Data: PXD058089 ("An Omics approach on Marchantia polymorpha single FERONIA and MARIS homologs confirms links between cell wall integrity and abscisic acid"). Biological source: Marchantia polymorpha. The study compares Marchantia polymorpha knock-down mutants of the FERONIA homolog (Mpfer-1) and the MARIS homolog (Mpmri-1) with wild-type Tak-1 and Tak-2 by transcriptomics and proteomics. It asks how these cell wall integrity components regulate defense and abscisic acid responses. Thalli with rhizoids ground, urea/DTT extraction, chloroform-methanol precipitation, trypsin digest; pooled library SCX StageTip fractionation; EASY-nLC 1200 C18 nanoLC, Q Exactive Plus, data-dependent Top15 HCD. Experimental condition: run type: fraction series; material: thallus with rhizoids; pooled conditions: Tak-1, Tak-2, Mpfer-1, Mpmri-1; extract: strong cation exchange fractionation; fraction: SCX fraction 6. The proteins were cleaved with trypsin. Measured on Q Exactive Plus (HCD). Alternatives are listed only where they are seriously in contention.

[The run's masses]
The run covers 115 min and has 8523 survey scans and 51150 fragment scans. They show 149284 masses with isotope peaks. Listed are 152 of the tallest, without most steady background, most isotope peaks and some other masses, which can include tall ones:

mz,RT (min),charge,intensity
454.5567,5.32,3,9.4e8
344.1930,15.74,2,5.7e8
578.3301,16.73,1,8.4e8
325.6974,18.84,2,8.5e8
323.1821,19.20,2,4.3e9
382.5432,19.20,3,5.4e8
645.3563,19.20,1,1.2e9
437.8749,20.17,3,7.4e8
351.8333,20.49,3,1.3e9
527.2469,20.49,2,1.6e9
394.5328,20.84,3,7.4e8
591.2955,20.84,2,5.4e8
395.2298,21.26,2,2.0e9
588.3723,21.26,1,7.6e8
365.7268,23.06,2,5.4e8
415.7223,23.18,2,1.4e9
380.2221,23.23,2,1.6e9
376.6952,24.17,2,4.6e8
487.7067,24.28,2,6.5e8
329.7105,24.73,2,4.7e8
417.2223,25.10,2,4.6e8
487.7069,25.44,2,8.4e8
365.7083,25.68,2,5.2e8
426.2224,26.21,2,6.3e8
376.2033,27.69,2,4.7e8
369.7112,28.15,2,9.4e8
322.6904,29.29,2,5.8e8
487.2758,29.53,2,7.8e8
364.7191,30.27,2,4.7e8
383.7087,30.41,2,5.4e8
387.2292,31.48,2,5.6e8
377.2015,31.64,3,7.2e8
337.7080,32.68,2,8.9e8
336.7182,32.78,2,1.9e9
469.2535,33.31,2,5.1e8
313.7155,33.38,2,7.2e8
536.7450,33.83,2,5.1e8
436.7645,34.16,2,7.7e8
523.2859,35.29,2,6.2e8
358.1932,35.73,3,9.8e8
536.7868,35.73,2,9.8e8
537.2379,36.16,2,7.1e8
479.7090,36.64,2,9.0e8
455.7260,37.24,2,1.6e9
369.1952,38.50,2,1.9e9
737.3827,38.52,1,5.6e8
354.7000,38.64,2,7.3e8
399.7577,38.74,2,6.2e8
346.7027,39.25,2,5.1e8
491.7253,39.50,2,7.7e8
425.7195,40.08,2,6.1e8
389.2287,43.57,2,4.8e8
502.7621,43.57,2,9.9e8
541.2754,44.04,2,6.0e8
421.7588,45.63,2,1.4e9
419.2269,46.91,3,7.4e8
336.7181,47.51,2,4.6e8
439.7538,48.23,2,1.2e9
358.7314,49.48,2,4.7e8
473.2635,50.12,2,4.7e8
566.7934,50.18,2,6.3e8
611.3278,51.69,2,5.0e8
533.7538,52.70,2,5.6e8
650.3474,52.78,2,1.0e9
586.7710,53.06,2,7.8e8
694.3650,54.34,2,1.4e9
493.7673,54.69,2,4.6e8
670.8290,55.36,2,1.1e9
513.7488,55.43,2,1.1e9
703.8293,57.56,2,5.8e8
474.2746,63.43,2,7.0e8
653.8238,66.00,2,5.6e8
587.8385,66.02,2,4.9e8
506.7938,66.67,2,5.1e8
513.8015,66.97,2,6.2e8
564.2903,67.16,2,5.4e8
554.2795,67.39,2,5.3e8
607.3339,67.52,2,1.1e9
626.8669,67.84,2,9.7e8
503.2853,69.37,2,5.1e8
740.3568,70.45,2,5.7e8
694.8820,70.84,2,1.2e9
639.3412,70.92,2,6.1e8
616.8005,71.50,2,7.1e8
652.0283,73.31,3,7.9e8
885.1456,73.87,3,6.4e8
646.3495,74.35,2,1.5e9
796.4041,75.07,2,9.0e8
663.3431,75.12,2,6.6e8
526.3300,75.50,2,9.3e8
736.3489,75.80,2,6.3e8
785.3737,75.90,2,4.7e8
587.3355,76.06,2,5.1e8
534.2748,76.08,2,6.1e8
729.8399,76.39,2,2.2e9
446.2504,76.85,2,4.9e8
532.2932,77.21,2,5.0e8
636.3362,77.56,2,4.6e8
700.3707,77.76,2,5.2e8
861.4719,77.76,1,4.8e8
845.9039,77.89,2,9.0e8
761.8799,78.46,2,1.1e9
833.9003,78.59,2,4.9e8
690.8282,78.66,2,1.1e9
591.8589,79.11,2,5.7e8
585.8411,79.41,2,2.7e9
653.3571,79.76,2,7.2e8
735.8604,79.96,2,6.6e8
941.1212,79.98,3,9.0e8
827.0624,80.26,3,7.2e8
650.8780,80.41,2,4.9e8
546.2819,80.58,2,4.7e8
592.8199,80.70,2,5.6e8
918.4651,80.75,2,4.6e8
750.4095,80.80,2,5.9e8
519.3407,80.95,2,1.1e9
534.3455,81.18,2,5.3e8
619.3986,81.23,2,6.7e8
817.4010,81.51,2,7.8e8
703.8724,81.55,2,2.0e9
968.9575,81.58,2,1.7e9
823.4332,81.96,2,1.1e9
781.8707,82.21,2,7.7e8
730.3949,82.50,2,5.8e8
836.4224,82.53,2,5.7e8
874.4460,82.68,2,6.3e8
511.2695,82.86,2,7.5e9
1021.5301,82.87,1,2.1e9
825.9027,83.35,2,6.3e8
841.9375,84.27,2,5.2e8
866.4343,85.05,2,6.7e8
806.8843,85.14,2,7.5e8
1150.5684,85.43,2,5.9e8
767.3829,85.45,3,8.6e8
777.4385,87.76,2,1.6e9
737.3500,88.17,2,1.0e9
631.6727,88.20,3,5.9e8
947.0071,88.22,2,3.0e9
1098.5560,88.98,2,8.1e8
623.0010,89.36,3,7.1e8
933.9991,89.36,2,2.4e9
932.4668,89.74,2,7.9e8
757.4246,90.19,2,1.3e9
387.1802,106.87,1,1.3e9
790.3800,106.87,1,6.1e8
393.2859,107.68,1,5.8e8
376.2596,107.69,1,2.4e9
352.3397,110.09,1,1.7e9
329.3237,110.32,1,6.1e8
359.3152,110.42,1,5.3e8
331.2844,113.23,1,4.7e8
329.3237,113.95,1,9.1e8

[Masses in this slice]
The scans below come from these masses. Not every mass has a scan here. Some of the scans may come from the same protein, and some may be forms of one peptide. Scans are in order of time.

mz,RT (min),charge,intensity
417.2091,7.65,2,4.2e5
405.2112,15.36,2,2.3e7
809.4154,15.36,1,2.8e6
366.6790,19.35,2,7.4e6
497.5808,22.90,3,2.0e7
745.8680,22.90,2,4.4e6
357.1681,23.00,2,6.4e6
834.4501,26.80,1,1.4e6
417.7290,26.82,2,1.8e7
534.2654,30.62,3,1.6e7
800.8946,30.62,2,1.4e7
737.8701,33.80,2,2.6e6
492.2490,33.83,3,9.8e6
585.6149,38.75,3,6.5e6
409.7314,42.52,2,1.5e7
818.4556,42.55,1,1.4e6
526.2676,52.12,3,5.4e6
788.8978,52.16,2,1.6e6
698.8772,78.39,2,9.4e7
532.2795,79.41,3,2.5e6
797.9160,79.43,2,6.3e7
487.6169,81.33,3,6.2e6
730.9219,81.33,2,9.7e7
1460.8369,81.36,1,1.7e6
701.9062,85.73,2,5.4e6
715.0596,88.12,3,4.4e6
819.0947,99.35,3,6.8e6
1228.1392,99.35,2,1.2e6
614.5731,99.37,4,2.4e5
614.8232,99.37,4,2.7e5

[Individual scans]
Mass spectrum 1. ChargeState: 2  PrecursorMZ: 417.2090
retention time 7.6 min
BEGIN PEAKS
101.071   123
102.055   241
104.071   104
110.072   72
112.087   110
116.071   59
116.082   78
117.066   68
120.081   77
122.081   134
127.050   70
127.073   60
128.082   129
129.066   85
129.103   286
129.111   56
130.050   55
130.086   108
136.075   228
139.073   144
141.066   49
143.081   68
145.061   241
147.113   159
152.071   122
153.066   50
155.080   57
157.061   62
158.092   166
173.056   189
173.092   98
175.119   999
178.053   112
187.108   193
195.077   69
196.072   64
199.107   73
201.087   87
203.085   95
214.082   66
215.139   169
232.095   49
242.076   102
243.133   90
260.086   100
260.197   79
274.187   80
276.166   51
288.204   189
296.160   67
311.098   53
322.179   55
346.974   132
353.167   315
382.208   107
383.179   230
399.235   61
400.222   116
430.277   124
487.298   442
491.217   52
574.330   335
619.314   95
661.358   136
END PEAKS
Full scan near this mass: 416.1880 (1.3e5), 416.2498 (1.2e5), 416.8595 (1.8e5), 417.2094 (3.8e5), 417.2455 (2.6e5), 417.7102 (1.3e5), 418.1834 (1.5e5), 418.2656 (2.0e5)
Candidate sequences:
  DGSSGGVVR	firm, 99%
Peak identities: imm(R-NH3) at 112.087, a(2) at 145.061, y(1)-NH3 at 158.092, b(2) at 173.056, y(1) at 175.119, a(3) at 232.095, b(3)-H2O at 242.076, b(3) at 260.086, y(2) at 274.187, y(7)-H2O++ at 322.179, y(4) at 430.277, y(5) at 487.298, y(6) at 574.330, y(7) at 661.358

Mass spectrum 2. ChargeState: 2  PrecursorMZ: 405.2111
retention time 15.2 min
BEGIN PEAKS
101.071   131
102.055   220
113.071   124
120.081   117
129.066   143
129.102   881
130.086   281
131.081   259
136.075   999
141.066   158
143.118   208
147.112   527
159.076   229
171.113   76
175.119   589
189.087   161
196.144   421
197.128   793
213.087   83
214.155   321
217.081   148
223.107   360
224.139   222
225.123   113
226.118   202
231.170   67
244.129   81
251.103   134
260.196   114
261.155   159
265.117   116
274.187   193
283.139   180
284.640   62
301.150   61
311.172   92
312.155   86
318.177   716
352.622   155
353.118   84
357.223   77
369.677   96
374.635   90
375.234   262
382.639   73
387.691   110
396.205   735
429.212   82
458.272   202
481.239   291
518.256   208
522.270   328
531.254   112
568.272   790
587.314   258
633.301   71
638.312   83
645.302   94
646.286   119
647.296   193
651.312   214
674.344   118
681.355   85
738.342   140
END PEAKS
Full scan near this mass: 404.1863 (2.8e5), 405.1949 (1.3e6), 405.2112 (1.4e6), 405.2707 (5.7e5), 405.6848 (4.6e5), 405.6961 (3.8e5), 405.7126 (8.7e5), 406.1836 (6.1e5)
Candidate sequences:
  QLSYGNK	firm, 99%
Peak identities: a(1) at 101.071, y(1)-H2O at 129.102, y(1)-NH3 at 130.086, imm(Y) at 136.075, y(1) at 147.112, a(2) at 214.155, SY-CO internal at 223.107, b(2)-H2O at 224.139, b(2)-NH3 at 225.123, y(2)-NH3 at 244.129, SY internal at 251.103, y(2) at 261.155, y(5)++ at 284.640, y(3)-NH3 at 301.150, b(3)-H2O at 311.172, b(3)-NH3 at 312.155, y(3) at 318.177, precursor-H2O++ at 396.205, y(4) at 481.239, b(5)-H2O at 531.254, y(5) at 568.272, b(6)-H2O at 645.302, b(6)-NH3 at 646.286, y(6) at 681.355

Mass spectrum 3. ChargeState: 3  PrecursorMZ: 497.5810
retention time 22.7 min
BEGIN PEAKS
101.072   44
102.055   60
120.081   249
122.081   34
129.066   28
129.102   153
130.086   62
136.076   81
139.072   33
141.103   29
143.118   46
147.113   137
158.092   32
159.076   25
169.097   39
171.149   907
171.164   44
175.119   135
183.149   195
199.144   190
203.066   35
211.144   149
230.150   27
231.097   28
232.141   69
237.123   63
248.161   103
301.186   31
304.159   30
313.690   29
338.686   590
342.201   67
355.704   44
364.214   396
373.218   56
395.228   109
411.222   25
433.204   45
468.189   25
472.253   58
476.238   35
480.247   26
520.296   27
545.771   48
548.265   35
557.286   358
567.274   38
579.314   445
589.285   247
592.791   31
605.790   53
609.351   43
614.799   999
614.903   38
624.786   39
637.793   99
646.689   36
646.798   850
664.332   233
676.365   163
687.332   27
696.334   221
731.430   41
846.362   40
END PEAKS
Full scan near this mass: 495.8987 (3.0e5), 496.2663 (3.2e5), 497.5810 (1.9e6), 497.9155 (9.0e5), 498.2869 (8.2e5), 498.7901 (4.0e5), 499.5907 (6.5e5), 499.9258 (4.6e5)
Candidate sequences:
  VVDSM(+15.99)TDTPRPTR	firm, 99%
Peak identities: y(1)-NH3 at 158.092, a(2) at 171.149, y(1) at 175.119, b(2) at 199.144, y(5)++ at 313.690, y(6)-NH3++ at 355.704, y(6)++ at 364.214, y(3) at 373.218, y(8)++ at 472.253, y(9)++ at 545.771, y(10)-CH4SO++ at 557.286, y(10)++ at 589.285, y(5)-NH3 at 609.351, y(11)-CH4SO++ at 614.799, y(11)-H2O++ at 637.793, y(11)++ at 646.798, y(12)-CH4SO++ at 664.332, y(12)-H2O++ at 687.332, y(12)++ at 696.334

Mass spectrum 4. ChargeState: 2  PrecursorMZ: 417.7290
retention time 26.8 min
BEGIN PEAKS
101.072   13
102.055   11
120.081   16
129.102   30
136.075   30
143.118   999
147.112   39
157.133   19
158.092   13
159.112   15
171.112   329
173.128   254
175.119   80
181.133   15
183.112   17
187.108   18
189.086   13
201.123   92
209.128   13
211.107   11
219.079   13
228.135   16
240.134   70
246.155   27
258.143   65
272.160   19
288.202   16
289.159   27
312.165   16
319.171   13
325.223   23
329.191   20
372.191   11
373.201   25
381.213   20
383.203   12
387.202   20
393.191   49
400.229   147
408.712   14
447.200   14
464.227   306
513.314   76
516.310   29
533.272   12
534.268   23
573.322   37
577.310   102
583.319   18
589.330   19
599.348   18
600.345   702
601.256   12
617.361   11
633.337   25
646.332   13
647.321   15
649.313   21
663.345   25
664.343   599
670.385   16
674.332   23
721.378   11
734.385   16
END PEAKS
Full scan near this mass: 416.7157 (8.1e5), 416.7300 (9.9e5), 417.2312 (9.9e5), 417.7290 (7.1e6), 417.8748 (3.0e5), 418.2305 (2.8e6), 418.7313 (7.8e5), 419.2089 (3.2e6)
Candidate sequences:
  AVSLAM(+15.99)AR	firm, 99%
Peak identities: a(2) at 143.118, y(1)-NH3 at 158.092, VS-CO internal at 159.112, b(2) at 171.112, SL-CO internal at 173.128, y(1) at 175.119, SL-H2O internal at 183.112, VS internal at 187.108, SL internal at 201.123, AM(+15.99) internal at 219.079, b(3)-H2O at 240.134, y(2) at 246.155, b(3) at 258.143, SLA internal at 272.160, y(5)++ at 289.159, y(3)-CH4SO at 329.191, y(7)-H2O++ at 373.201, y(3) at 393.191, y(4)-CH4SO at 400.229, y(4)-NH3 at 447.200, y(4) at 464.227, y(5)-CH4SO at 513.314, y(5) at 577.310, y(6)-CH4SO at 600.345, y(6)-H2O at 646.332, y(6)-NH3 at 647.321, y(6) at 664.343

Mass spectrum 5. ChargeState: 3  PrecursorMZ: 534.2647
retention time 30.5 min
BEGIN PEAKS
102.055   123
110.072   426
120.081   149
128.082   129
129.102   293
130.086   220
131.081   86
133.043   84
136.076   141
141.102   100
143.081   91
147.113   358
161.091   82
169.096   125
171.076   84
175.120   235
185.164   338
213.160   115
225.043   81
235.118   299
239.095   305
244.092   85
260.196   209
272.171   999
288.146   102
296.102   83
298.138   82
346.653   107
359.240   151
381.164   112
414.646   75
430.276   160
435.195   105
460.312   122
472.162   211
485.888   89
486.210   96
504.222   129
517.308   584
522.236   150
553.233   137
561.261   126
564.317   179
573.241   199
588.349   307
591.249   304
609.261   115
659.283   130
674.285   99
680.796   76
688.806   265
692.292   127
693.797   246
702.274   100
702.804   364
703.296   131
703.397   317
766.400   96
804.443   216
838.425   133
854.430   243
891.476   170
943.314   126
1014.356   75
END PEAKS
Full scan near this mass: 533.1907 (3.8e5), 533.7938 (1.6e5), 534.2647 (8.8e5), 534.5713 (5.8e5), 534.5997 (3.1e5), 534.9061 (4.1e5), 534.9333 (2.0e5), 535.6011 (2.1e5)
Candidate sequences:
  HPAESSTSTNESILK	firm, 99%
Peak identities: imm(E) at 102.055, imm(H) at 110.072, y(1)-H2O at 129.102, y(1)-NH3 at 130.086, y(1) at 147.113, b(2) at 235.118, y(2) at 260.196, b(3)-H2O at 288.146, PAE internal at 298.138, b(7)-H2O++ at 346.653, b(4) at 435.195, y(4) at 460.312, b(5)-H2O at 504.222, b(6)-H2O at 591.249, b(6) at 609.261, b(7)-H2O at 692.292, y(6) at 703.397, y(7) at 804.443, y(8) at 891.476

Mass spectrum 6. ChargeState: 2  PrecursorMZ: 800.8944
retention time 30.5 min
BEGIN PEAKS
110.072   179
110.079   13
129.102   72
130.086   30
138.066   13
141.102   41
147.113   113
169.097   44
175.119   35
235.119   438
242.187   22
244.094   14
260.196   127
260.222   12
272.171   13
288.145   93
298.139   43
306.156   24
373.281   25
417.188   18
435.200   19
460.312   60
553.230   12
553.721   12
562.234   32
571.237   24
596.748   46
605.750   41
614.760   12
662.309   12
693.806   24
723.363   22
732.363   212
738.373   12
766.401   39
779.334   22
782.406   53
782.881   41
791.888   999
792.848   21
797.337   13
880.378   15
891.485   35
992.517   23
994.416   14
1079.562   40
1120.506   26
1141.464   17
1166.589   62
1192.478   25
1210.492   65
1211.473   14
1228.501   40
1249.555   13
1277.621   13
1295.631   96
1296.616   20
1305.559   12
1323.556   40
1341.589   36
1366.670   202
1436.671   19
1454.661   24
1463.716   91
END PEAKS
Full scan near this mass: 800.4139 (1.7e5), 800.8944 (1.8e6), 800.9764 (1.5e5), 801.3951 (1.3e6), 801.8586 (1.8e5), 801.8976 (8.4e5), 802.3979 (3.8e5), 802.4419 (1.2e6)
Same neutral mass as scan 5, in a different charge state and at about the same time. Shared peaks include that scan's b(2), b(4), y(1), y(2), y(4) and y(8).
Candidate sequences:
  HPAESSTSTNESILK	firm, 99%
Peak identities: imm(H) at 110.072, y(1)-H2O at 129.102, y(1)-NH3 at 130.086, PA-CO internal at 141.102, y(1) at 147.113, PA internal at 169.097, b(2) at 235.119, y(2)-H2O at 242.187, NE internal at 244.094, y(2) at 260.196, b(3)-H2O at 288.145, PAE internal at 298.139, b(3) at 306.156, y(3) at 373.281, b(4)-H2O at 417.188, b(4) at 435.200, y(4) at 460.312, b(11)-H2O++ at 562.234, b(11)++ at 571.237, b(12)-H2O++ at 605.750, b(12)++ at 614.760, y(14)-H2O++ at 723.363, y(14)++ at 732.363, b(8)-H2O at 779.334, precursor-H2O++ at 791.888, b(8) at 797.337, b(9)-H2O at 880.378, y(8) at 891.485, y(9) at 992.517, b(10)-H2O at 994.416, y(10) at 1079.562, b(11) at 1141.464, y(11) at 1166.589, b(12)-H2O at 1210.492, b(12)-NH3 at 1211.473, b(12) at 1228.501, y(12)-H2O at 1277.621, y(12) at 1295.631, b(13) at 1341.589, y(13) at 1366.670, b(14)-H2O at 1436.671, b(14) at 1454.661, y(14) at 1463.716

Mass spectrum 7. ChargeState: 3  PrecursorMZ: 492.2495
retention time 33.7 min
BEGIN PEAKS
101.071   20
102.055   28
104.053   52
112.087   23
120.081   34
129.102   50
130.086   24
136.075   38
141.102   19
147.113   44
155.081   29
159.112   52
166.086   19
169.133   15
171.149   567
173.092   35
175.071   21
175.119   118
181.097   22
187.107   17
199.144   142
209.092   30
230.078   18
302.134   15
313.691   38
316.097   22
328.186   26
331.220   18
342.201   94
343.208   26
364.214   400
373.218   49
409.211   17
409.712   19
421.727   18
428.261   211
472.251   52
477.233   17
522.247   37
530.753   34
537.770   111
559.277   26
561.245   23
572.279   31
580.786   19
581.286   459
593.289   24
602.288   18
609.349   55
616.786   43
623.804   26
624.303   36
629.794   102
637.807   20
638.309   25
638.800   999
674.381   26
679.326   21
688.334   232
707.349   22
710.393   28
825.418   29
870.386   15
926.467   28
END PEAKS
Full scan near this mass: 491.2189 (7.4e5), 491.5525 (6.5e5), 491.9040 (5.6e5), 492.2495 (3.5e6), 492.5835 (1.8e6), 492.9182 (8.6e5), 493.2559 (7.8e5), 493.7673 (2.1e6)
Against scan 3, this peptide measures about 15.99 Da lighter. Shared peaks include scan 3's b(2), y(1), y(3), y(5)++, y(6)++ and y(8)++. Shifted by that mass, divided by the ion's charge: scan 3's y(9)++ to 537.770, y(10)++ to 581.286, y(11)++ to 638.800, y(12)++ to 688.334.
Candidate sequences:
  VVDSMTDTPRPTR	firm, 99%
Peak identities: imm(M) at 104.053, imm(R-NH3) at 112.087, a(2) at 171.149, y(1) at 175.119, b(2) at 199.144, VDS internal at 302.134, y(5)++ at 313.691, y(6)++ at 364.214, y(3) at 373.218, y(7)++ at 421.727, y(8)++ at 472.251, y(9)++ at 537.770, y(10)-H2O++ at 572.279, y(10)++ at 581.286, y(5)-NH3 at 609.349, y(11)-H2O++ at 629.794, y(11)++ at 638.800, y(12)-H2O++ at 679.326, y(12)++ at 688.334, y(6)-NH3 at 710.393, y(7)-NH3 at 825.418, y(8)-NH3 at 926.467

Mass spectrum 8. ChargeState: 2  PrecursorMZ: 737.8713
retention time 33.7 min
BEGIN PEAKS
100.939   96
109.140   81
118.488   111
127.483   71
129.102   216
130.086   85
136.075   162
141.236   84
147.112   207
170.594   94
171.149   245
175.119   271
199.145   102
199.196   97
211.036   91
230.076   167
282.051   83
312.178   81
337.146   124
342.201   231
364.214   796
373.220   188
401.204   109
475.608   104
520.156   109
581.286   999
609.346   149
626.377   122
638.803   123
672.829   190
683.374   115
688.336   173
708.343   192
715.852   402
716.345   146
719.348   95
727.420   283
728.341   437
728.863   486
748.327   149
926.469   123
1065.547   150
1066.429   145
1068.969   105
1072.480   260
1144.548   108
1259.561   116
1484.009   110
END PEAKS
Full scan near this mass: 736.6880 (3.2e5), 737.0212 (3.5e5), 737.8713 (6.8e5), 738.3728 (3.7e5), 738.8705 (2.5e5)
The same neutral mass as scan 7, in a different charge state and at about the same time. The peaks in common include scan 7's b(2), y(1), y(3), y(6)++, y(10)++, y(11)++ and y(12)++.
Candidate sequences:
  VVDSMTDTPRPTR	firm, 99%
Peak identities: a(2) at 171.149, y(1) at 175.119, b(2) at 199.145, y(6)++ at 364.214, y(3) at 373.220, b(4) at 401.204, y(10)++ at 581.286, y(5)-NH3 at 609.346, y(5) at 626.377, y(11)++ at 638.803, y(12)++ at 688.336, y(6) at 727.420, precursor-H2O++ at 728.863, b(7) at 748.327, y(8)-NH3 at 926.469, y(10)-NH3 at 1144.548, y(11)-NH3 at 1259.561

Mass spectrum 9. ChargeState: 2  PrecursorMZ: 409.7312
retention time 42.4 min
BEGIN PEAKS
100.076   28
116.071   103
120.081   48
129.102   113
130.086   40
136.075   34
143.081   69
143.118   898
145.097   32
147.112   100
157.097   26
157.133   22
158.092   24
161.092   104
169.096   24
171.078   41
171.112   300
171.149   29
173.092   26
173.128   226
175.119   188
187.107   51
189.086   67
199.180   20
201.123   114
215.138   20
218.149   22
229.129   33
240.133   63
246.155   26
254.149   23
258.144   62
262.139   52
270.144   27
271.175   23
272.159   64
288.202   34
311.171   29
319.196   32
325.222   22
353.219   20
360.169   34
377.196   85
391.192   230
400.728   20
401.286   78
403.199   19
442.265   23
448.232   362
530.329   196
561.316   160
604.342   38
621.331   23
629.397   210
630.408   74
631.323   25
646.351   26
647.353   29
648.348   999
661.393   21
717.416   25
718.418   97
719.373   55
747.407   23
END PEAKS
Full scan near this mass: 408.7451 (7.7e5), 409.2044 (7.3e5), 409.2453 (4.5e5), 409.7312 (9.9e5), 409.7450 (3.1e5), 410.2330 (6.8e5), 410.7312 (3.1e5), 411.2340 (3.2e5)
Against scan 4, the neutral mass is about 16.00 Da lighter. The peaks in common include that scan's b(2), b(3), y(1) and y(2). Moved by the same mass: scan 4's y(3) to 377.196, y(4) to 448.232, y(5) to 561.316, y(6) to 648.348.
Candidate sequences:
  AVSLAMAR	firm, 99%
Peak identities: a(2) at 143.118, y(1)-NH3 at 158.092, VS-H2O internal at 169.096, b(2) at 171.112, SL-CO internal at 173.128, y(1) at 175.119, VS internal at 187.107, SL internal at 201.123, y(2)-NH3 at 229.129, b(3)-H2O at 240.133, y(2) at 246.155, SLA-H2O internal at 254.149, b(3) at 258.144, SLA internal at 272.159, b(4)-H2O at 353.219, y(3)-NH3 at 360.169, y(3) at 377.196, precursor-H2O++ at 400.728, SLAM internal at 403.199, b(5) at 442.265, y(4) at 448.232, y(5) at 561.316, y(6)-NH3 at 631.323, y(6) at 648.348

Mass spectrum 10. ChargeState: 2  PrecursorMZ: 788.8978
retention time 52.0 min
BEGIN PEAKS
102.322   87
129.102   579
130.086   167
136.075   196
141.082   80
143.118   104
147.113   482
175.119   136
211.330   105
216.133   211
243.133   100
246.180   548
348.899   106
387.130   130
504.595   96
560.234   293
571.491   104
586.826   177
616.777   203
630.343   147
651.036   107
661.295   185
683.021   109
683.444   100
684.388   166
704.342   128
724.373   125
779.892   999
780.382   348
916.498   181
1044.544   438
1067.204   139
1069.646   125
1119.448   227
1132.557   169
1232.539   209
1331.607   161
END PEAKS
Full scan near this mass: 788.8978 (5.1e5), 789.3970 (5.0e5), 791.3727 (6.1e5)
Candidate sequences:
  EGMSKQEAEELVVK	firm, 99%
Peak identities: y(1)-H2O at 129.102, y(1)-NH3 at 130.086, y(1) at 147.113, SK internal at 216.133, EL internal at 243.133, y(2) at 246.180, b(4)-H2O at 387.130, b(10)++ at 560.234, y(10)++ at 586.826, b(11)++ at 616.777, y(11)++ at 630.343, b(6) at 661.295, y(13)++ at 724.373, precursor-H2O++ at 779.892, precursor-NH3++ at 780.382, y(8) at 916.498, y(9) at 1044.544, b(10) at 1119.448, b(11) at 1232.539, b(12) at 1331.607

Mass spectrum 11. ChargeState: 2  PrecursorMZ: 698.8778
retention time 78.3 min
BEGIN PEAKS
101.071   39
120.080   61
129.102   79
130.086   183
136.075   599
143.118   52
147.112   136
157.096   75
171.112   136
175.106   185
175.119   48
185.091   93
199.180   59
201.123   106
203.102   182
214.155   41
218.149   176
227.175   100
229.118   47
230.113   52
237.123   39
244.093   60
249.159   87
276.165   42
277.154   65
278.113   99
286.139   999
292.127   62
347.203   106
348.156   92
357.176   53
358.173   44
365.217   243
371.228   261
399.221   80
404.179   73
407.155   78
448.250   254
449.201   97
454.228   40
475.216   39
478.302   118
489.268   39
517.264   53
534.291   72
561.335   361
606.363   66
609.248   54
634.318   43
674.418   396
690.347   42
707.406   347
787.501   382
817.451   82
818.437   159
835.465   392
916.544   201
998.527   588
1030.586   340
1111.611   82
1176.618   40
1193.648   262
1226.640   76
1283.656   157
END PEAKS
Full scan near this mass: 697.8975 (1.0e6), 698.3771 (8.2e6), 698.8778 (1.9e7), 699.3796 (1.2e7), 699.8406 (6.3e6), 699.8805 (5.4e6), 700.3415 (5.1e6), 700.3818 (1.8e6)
Candidate sequences:
  LGDLYQTQIFAK	firm, 99%
Peak identities: imm(Q) at 101.071, imm(F) at 120.080, y(1)-H2O at 129.102, y(1)-NH3 at 130.086, imm(Y) at 136.075, a(2) at 143.118, y(1) at 147.112, b(2) at 171.112, y(2)-NH3 at 201.123, y(2) at 218.149, DL internal at 229.118, QT internal at 230.113, LY-CO internal at 249.159, LY internal at 277.154, b(3) at 286.139, YQ internal at 292.127, QTQ internal at 358.173, y(3) at 365.217, a(4) at 371.228, b(4) at 399.221, GDLY internal at 449.201, y(4) at 478.302, y(5) at 606.363, b(6) at 690.347, y(6) at 707.406, y(7)-H2O at 817.451, y(7)-NH3 at 818.437, y(7) at 835.465, y(8) at 998.527, y(9) at 1111.611, y(10) at 1226.640, y(11) at 1283.656

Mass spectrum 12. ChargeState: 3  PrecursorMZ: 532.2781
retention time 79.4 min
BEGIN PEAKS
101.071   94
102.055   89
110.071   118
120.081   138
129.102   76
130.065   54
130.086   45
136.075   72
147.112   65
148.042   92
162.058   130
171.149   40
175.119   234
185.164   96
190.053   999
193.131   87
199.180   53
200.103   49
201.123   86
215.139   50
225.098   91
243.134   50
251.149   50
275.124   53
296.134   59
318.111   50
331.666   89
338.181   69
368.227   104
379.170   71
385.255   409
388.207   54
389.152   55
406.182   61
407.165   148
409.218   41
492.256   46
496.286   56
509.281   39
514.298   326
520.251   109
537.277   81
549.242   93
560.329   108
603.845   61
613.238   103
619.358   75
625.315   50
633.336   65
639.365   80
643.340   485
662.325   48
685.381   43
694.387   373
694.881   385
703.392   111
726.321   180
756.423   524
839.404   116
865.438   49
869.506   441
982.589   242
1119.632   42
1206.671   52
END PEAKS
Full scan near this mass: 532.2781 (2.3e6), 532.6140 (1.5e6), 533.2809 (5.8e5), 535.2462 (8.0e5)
Candidate sequences:
  (+42.01)-M(+15.99)QASHLLLEEPIR	firm, 99%
Peak identities: imm(Q) at 101.071, imm(E) at 102.055, imm(H) at 110.071, a(1) at 162.058, y(1) at 175.119, b(1) at 190.053, y(3)++ at 193.131, QA internal at 200.103, LE-CO internal at 215.139, SH internal at 225.098, LE internal at 243.134, HL internal at 251.149, ASH internal at 296.134, b(2) at 318.111, SHL internal at 338.181, y(3)-NH3 at 368.227, y(3) at 385.255, b(3) at 389.152, ASHL internal at 409.218, y(4)-H2O at 496.286, y(4) at 514.298, b(5)-CH4SO at 549.242, y(9)++ at 560.329, y(10)++ at 603.845, b(5) at 613.238, y(11)++ at 639.365, y(5) at 643.340, b(6)-CH4SO at 662.325, y(12)-H2O++ at 694.387, y(12)-NH3++ at 694.881, y(12)++ at 703.392, b(6) at 726.321, y(6) at 756.423, b(7) at 839.404, y(7) at 869.506, y(8) at 982.589, y(10) at 1206.671

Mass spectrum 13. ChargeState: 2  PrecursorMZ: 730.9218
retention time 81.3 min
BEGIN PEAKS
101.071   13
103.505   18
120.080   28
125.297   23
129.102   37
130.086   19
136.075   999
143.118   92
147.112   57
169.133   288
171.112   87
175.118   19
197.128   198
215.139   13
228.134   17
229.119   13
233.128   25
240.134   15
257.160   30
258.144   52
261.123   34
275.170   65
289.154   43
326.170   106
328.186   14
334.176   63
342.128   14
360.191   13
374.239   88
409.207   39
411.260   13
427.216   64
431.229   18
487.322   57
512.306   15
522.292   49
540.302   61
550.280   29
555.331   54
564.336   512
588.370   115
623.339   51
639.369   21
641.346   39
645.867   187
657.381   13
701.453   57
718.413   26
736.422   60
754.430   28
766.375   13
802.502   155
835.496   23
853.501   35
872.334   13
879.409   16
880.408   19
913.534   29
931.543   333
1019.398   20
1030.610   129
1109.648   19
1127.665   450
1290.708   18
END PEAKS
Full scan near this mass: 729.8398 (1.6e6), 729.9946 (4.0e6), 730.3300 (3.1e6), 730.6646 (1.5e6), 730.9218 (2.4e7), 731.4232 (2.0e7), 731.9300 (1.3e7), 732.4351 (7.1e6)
Candidate sequences:
  GLYPVETITIVQK	firm, 99%
Peak identities: imm(Q) at 101.071, y(1)-H2O at 129.102, y(1)-NH3 at 130.086, imm(Y) at 136.075, a(2) at 143.118, y(1) at 147.112, PV-CO internal at 169.133, b(2) at 171.112, PV internal at 197.128, TI internal at 215.139, VQ internal at 228.134, VE internal at 229.119, YP-CO internal at 233.128, y(2)-H2O at 257.160, y(2)-NH3 at 258.144, YP internal at 261.123, y(2) at 275.170, PVE internal at 326.170, b(3) at 334.176, YPV internal at 360.191, y(3) at 374.239, PVET internal at 427.216, b(4) at 431.229, y(4) at 487.322, PVETI internal at 540.302, y(10)-H2O++ at 555.331, y(10)++ at 564.336, y(5) at 588.370, PVETIT internal at 641.346, y(11)++ at 645.867, y(6) at 701.453, y(7) at 802.502, y(8)-H2O at 913.534, y(8) at 931.543, y(9) at 1030.610, y(10)-H2O at 1109.648, y(10) at 1127.665

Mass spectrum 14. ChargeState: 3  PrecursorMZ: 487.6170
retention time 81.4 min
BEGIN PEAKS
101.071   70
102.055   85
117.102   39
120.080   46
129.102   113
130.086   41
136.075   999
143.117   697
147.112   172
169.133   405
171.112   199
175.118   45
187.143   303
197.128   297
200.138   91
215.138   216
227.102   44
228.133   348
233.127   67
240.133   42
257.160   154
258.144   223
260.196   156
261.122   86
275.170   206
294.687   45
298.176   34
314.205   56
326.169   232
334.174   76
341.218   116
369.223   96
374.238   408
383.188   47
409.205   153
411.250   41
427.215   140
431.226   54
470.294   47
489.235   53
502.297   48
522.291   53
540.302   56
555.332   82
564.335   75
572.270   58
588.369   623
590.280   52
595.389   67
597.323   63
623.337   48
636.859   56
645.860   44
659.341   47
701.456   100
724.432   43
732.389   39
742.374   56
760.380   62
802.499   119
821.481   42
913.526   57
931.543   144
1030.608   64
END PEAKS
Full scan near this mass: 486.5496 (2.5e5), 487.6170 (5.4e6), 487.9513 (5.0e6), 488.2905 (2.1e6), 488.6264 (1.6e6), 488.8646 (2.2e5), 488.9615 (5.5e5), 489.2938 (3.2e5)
Same neutral mass as scan 13, at another charge and at about the same time. Recurring here: that scan's y(3), y(5), y(6), y(7), y(8), y(9), y(10)++ and y(11)++.
Candidate sequences:
  GLYPVETITIVQK	firm, 99%
Peak identities: imm(Q) at 101.071, imm(E) at 102.055, y(1)-H2O at 129.102, y(1)-NH3 at 130.086, imm(Y) at 136.075, a(2) at 143.117, y(1) at 147.112, PV-CO internal at 169.133, b(2) at 171.112, TI-CO internal at 187.143, PV internal at 197.128, TI internal at 215.138, YP-CO internal at 233.127, y(2)-H2O at 257.160, y(2)-NH3 at 258.144, YP internal at 261.122, y(2) at 275.170, y(5)++ at 294.687, TIV internal at 314.205, PVE internal at 326.169, b(3) at 334.174, y(3) at 374.238, PVET internal at 427.215, b(4) at 431.226, y(4)-NH3 at 470.294, YPVE internal at 489.235, PVETI internal at 540.302, y(10)-H2O++ at 555.332, y(10)++ at 564.335, y(5) at 588.369, y(11)-H2O++ at 636.859, y(11)++ at 645.860, b(6) at 659.341, y(6) at 701.456, a(7) at 732.389, b(7)-H2O at 742.374, b(7) at 760.380, y(7) at 802.499, y(8)-H2O at 913.526, y(8) at 931.543, y(9) at 1030.608
Likely interfering peptide: VQLTTVPEIIPPR (3+, m/z 488.29): y(1) at 175.118, b(2) at 228.133, b(3) at 341.218, y(3) at 369.223, y(5) at 595.389, y(6) at 724.432, y(7) at 821.481

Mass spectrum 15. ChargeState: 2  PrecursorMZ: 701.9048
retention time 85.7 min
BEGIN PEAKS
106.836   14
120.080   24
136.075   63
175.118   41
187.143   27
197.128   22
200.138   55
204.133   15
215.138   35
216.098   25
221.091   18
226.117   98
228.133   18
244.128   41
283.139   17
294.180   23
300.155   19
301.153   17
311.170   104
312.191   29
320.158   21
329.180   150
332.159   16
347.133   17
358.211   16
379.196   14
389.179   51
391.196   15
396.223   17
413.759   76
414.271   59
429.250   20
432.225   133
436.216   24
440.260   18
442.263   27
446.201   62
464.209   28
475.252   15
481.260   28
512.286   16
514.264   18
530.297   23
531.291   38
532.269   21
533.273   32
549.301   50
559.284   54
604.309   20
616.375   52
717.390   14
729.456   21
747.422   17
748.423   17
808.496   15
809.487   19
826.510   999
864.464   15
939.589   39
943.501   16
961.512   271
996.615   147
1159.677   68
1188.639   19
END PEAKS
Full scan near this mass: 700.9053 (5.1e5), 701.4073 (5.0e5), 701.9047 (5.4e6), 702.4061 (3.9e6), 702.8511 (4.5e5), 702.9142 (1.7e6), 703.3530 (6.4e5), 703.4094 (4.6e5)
Candidate sequences:
  GSVYGIPLGGTILR	firm, 99%
Peak identities: imm(Y) at 136.075, y(1) at 175.118, TI-CO internal at 187.143, TI-H2O internal at 197.128, TI internal at 215.138, GGT internal at 216.098, YG internal at 221.091, b(3)-H2O at 226.117, LGG internal at 228.133, b(3) at 244.128, VYG internal at 320.158, LGGT internal at 329.180, b(4)-H2O at 389.179, y(8)++ at 413.759, a(5) at 436.216, b(5)-H2O at 446.201, b(5) at 464.209, b(6)-H2O at 559.284, y(6) at 616.375, y(7) at 729.456, y(8)-H2O at 808.496, y(8)-NH3 at 809.487, y(8) at 826.510, y(9) at 939.589, y(10) at 996.615, y(11) at 1159.677

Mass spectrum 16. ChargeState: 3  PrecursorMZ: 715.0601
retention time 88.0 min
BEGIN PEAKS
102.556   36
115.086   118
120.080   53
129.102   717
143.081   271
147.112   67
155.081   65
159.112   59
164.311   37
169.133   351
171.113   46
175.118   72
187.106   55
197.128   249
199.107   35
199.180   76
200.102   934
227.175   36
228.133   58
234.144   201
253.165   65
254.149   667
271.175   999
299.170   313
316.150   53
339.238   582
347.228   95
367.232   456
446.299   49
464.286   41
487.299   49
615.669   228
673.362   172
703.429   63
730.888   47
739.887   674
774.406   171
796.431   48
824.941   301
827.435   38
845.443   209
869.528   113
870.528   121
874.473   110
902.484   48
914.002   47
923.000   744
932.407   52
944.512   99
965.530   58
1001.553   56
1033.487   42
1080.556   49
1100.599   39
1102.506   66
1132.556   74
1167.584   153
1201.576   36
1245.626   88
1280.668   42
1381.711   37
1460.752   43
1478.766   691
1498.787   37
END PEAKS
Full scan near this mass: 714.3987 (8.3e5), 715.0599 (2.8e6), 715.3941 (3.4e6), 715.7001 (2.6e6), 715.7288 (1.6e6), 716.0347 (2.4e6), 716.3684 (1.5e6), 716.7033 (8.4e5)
Candidate sequences:
  AAGVPVGLPTLSDFDKEVISK	firm, 99%
Peak identities: a(2) at 115.086, imm(F) at 120.080, y(1)-H2O at 129.102, b(2) at 143.081, y(1) at 147.112, VP-CO internal at 169.133, GL internal at 171.113, VP internal at 197.128, PT internal at 199.107, b(3) at 200.102, AGV internal at 228.133, y(2) at 234.144, GVP internal at 254.149, a(4) at 271.175, b(4) at 299.170, LSD internal at 316.150, y(3) at 347.228, PVGL internal at 367.232, y(4) at 446.299, PVGLP internal at 464.286, y(6) at 703.429, y(13)-H2O++ at 730.888, y(13)++ at 739.887, y(14)++ at 796.431, y(15)++ at 824.941, y(16)++ at 874.473, y(17)-H2O++ at 914.002, y(17)++ at 923.000, y(8) at 965.530, y(9) at 1080.556, y(10) at 1167.584, y(11) at 1280.668, y(12) at 1381.711, y(13)-H2O at 1460.752, y(13) at 1478.766

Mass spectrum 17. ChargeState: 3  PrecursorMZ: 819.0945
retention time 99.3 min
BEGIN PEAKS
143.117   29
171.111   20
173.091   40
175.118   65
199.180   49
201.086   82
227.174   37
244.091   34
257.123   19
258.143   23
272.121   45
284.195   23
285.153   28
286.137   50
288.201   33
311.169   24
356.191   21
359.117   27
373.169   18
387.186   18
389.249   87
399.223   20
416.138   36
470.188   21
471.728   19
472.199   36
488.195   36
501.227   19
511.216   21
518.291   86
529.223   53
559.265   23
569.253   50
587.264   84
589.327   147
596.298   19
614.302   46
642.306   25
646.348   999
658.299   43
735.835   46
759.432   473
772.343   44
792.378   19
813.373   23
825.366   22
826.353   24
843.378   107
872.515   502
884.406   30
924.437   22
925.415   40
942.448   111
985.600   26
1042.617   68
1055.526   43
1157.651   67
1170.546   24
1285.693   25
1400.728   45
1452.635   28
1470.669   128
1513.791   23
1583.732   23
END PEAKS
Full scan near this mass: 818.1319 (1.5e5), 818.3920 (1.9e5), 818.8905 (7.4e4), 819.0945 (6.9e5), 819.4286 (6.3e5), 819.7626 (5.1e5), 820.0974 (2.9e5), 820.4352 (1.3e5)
Candidate sequences:
  AEATDVANAVLDGADGILLGAETLR	firm, 99%
Peak identities: VA-CO internal at 143.117, VA internal at 171.111, a(2) at 173.091, y(1) at 175.118, IL-CO internal at 199.180, b(2) at 201.086, IL internal at 227.174, DGA internal at 244.091, ANA internal at 257.123, b(3) at 272.121, AVL internal at 284.195, VAN internal at 285.153, DVA internal at 286.137, y(2) at 288.201, VANA internal at 356.191, DGAD internal at 359.117, b(4) at 373.169, ATDV internal at 387.186, y(3) at 389.249, AVLD internal at 399.223, b(5)-H2O at 470.188, b(5) at 488.195, y(4) at 518.291, a(6) at 559.265, b(6)-H2O at 569.253, b(6) at 587.264, y(5) at 589.327, y(6) at 646.348, b(7) at 658.299, y(7) at 759.432, b(8) at 772.343, b(9)-H2O at 825.366, b(9)-NH3 at 826.353, b(9) at 843.378, y(8) at 872.515, b(10)-H2O at 924.437, b(10)-NH3 at 925.415, b(10) at 942.448, y(9) at 985.600, y(10) at 1042.617, b(11) at 1055.526, y(11) at 1157.651, b(12) at 1170.546, y(13) at 1285.693, y(14) at 1400.728, b(16) at 1470.669, b(17) at 1583.732

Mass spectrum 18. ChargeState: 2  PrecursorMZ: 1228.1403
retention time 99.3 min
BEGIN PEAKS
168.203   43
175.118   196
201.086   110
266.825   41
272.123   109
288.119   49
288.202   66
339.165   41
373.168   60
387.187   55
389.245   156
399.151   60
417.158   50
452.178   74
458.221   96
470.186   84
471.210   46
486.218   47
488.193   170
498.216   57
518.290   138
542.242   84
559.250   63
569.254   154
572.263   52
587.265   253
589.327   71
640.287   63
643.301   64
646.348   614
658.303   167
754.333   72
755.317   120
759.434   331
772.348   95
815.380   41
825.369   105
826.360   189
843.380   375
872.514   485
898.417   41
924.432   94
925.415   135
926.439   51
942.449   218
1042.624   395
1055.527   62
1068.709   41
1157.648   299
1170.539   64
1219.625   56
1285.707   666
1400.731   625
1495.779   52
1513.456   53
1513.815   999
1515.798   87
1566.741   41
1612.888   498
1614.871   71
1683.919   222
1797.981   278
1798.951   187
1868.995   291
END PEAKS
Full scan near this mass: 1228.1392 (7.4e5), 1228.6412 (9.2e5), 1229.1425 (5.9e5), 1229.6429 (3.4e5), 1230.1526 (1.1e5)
The same neutral mass as scan 17, in a different charge state and at about the same time. The peaks in common include scan 17's y(5), y(6), y(7), y(8), y(10), y(11), y(13) and y(14).
Candidate sequences:
  AEATDVANAVLDGADGILLGAETLR	firm, 99%
Peak identities: y(1) at 175.118, b(2) at 201.086, b(3) at 272.123, ATD internal at 288.119, y(2) at 288.202, b(4) at 373.168, ATDV internal at 387.187, y(3) at 389.245, EATD internal at 417.158, b(5)-H2O at 470.186, b(5) at 488.193, y(4) at 518.290, b(6)-H2O at 569.254, b(6) at 587.265, y(5) at 589.327, b(7)-H2O at 640.287, y(6) at 646.348, b(7) at 658.303, b(8)-H2O at 754.333, b(8)-NH3 at 755.317, y(7) at 759.434, b(8) at 772.348, a(9) at 815.380, b(9)-H2O at 825.369, b(9)-NH3 at 826.360, b(9) at 843.380, y(8) at 872.514, b(10)-H2O at 924.432, b(10)-NH3 at 925.415, b(10) at 942.449, y(10) at 1042.624, b(11) at 1055.527, y(11) at 1157.648, precursor-NH3++ at 1219.625, y(13) at 1285.707, y(14) at 1400.731, y(15) at 1513.815, y(16) at 1612.888, y(17) at 1683.919, y(19) at 1868.995

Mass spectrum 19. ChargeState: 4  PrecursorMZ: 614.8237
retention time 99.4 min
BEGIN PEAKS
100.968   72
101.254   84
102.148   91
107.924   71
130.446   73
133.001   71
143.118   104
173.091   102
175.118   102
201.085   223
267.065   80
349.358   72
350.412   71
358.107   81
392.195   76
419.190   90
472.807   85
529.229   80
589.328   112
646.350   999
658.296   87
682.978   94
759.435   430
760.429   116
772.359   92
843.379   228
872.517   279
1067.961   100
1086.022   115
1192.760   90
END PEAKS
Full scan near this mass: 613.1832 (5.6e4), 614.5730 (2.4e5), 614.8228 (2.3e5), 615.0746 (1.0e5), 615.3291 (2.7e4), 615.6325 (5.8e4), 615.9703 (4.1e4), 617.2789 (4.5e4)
Candidate sequences:
  AEATDVANAVLDGADGILLGAETLR picked at isotope +1	good, 90%
Peak identities: a(2) at 173.091, y(1) at 175.118, b(2) at 201.085, y(5) at 589.328, y(6) at 646.350, b(7) at 658.296, y(7) at 759.435, b(9) at 843.379, y(8) at 872.517

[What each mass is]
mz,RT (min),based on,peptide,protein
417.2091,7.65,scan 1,DGSSGGVVR,Proteasome subunit beta (A0A176WGP5)
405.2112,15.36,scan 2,QLSYGNK,Proteasome subunit beta (A0A176WGP5)
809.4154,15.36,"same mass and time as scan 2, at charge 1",QLSYGNK,Proteasome subunit beta (A0A176WGP5)
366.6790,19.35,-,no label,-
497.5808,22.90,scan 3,VVDSM(+15.99)TDTPRPTR,Pyruvate kinase (A0AAF6BVP1)
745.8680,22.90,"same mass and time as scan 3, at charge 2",VVDSM(+15.99)TDTPRPTR,Pyruvate kinase (A0AAF6BVP1)
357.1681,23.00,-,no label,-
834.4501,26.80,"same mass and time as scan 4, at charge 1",AVSLAM(+15.99)AR,Proteasome subunit beta (A0A176WGP5)
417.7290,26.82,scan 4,AVSLAM(+15.99)AR,Proteasome subunit beta (A0A176WGP5)
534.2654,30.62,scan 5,HPAESSTSTNESILK,Pyruvate kinase (A0AAF6BVP1)
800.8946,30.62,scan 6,HPAESSTSTNESILK,Pyruvate kinase (A0AAF6BVP1)
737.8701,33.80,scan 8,VVDSMTDTPRPTR,Pyruvate kinase (A0AAF6BVP1)
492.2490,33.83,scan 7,VVDSMTDTPRPTR,Pyruvate kinase (A0AAF6BVP1)
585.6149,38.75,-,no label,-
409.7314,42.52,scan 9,AVSLAMAR,Proteasome subunit beta (A0A176WGP5)
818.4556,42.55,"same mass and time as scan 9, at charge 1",AVSLAMAR,Proteasome subunit beta (A0A176WGP5)
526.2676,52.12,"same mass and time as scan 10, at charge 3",EGMSKQEAEELVVK,Proteasome subunit beta (A0A176WGP5)
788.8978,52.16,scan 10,EGMSKQEAEELVVK,Proteasome subunit beta (A0A176WGP5)
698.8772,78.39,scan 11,LGDLYQTQIFAK,Pyruvate kinase (A0AAF6BVP1)
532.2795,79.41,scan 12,(+42.01)-M(+15.99)QASHLLLEEPIR,Pyruvate kinase (A0AAF6BVP1)
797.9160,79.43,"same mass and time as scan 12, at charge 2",(+42.01)-M(+15.99)QASHLLLEEPIR,Pyruvate kinase (A0AAF6BVP1)
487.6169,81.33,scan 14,GLYPVETITIVQK,Pyruvate kinase (A0AAF6BVP1)
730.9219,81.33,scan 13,GLYPVETITIVQK,Pyruvate kinase (A0AAF6BVP1)
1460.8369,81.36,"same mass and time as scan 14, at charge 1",GLYPVETITIVQK,Pyruvate kinase (A0AAF6BVP1)
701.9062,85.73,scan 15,GSVYGIPLGGTILR,Proteasome subunit beta (A0A176WGP5)
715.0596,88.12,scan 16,AAGVPVGLPTLSDFDKEVISK,Pyruvate kinase (A0AAF6BVP1)
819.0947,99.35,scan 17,AEATDVANAVLDGADGILLGAETLR,Pyruvate kinase (A0AAF6BVP1)
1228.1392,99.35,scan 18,AEATDVANAVLDGADGILLGAETLR,Pyruvate kinase (A0AAF6BVP1)
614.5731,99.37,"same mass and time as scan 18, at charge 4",AEATDVANAVLDGADGILLGAETLR,Pyruvate kinase (A0AAF6BVP1)
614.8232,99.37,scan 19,AEATDVANAVLDGADGILLGAETLR picked at isotope +1,Pyruvate kinase (A0AAF6BVP1)

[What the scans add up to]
- Scans 1, 2, 4, 9, 10 and 15: 5 peptides of Proteasome subunit beta (AXG93_1772s1000, A0A176WGP5). These scans cover residues 101-107, 125-138 and 161-191 of its 228 residues.
- Scans 3, 5, 6, 7, 8, 11, 12, 13, 14, 16, 17, 18 and 19: 7 peptides of Pyruvate kinase (Mp_7g03280, A0AAF6BVP1). These scans cover residues 1-13, 243-263, 294-305, 364-414 and 525-539 of its 577 residues.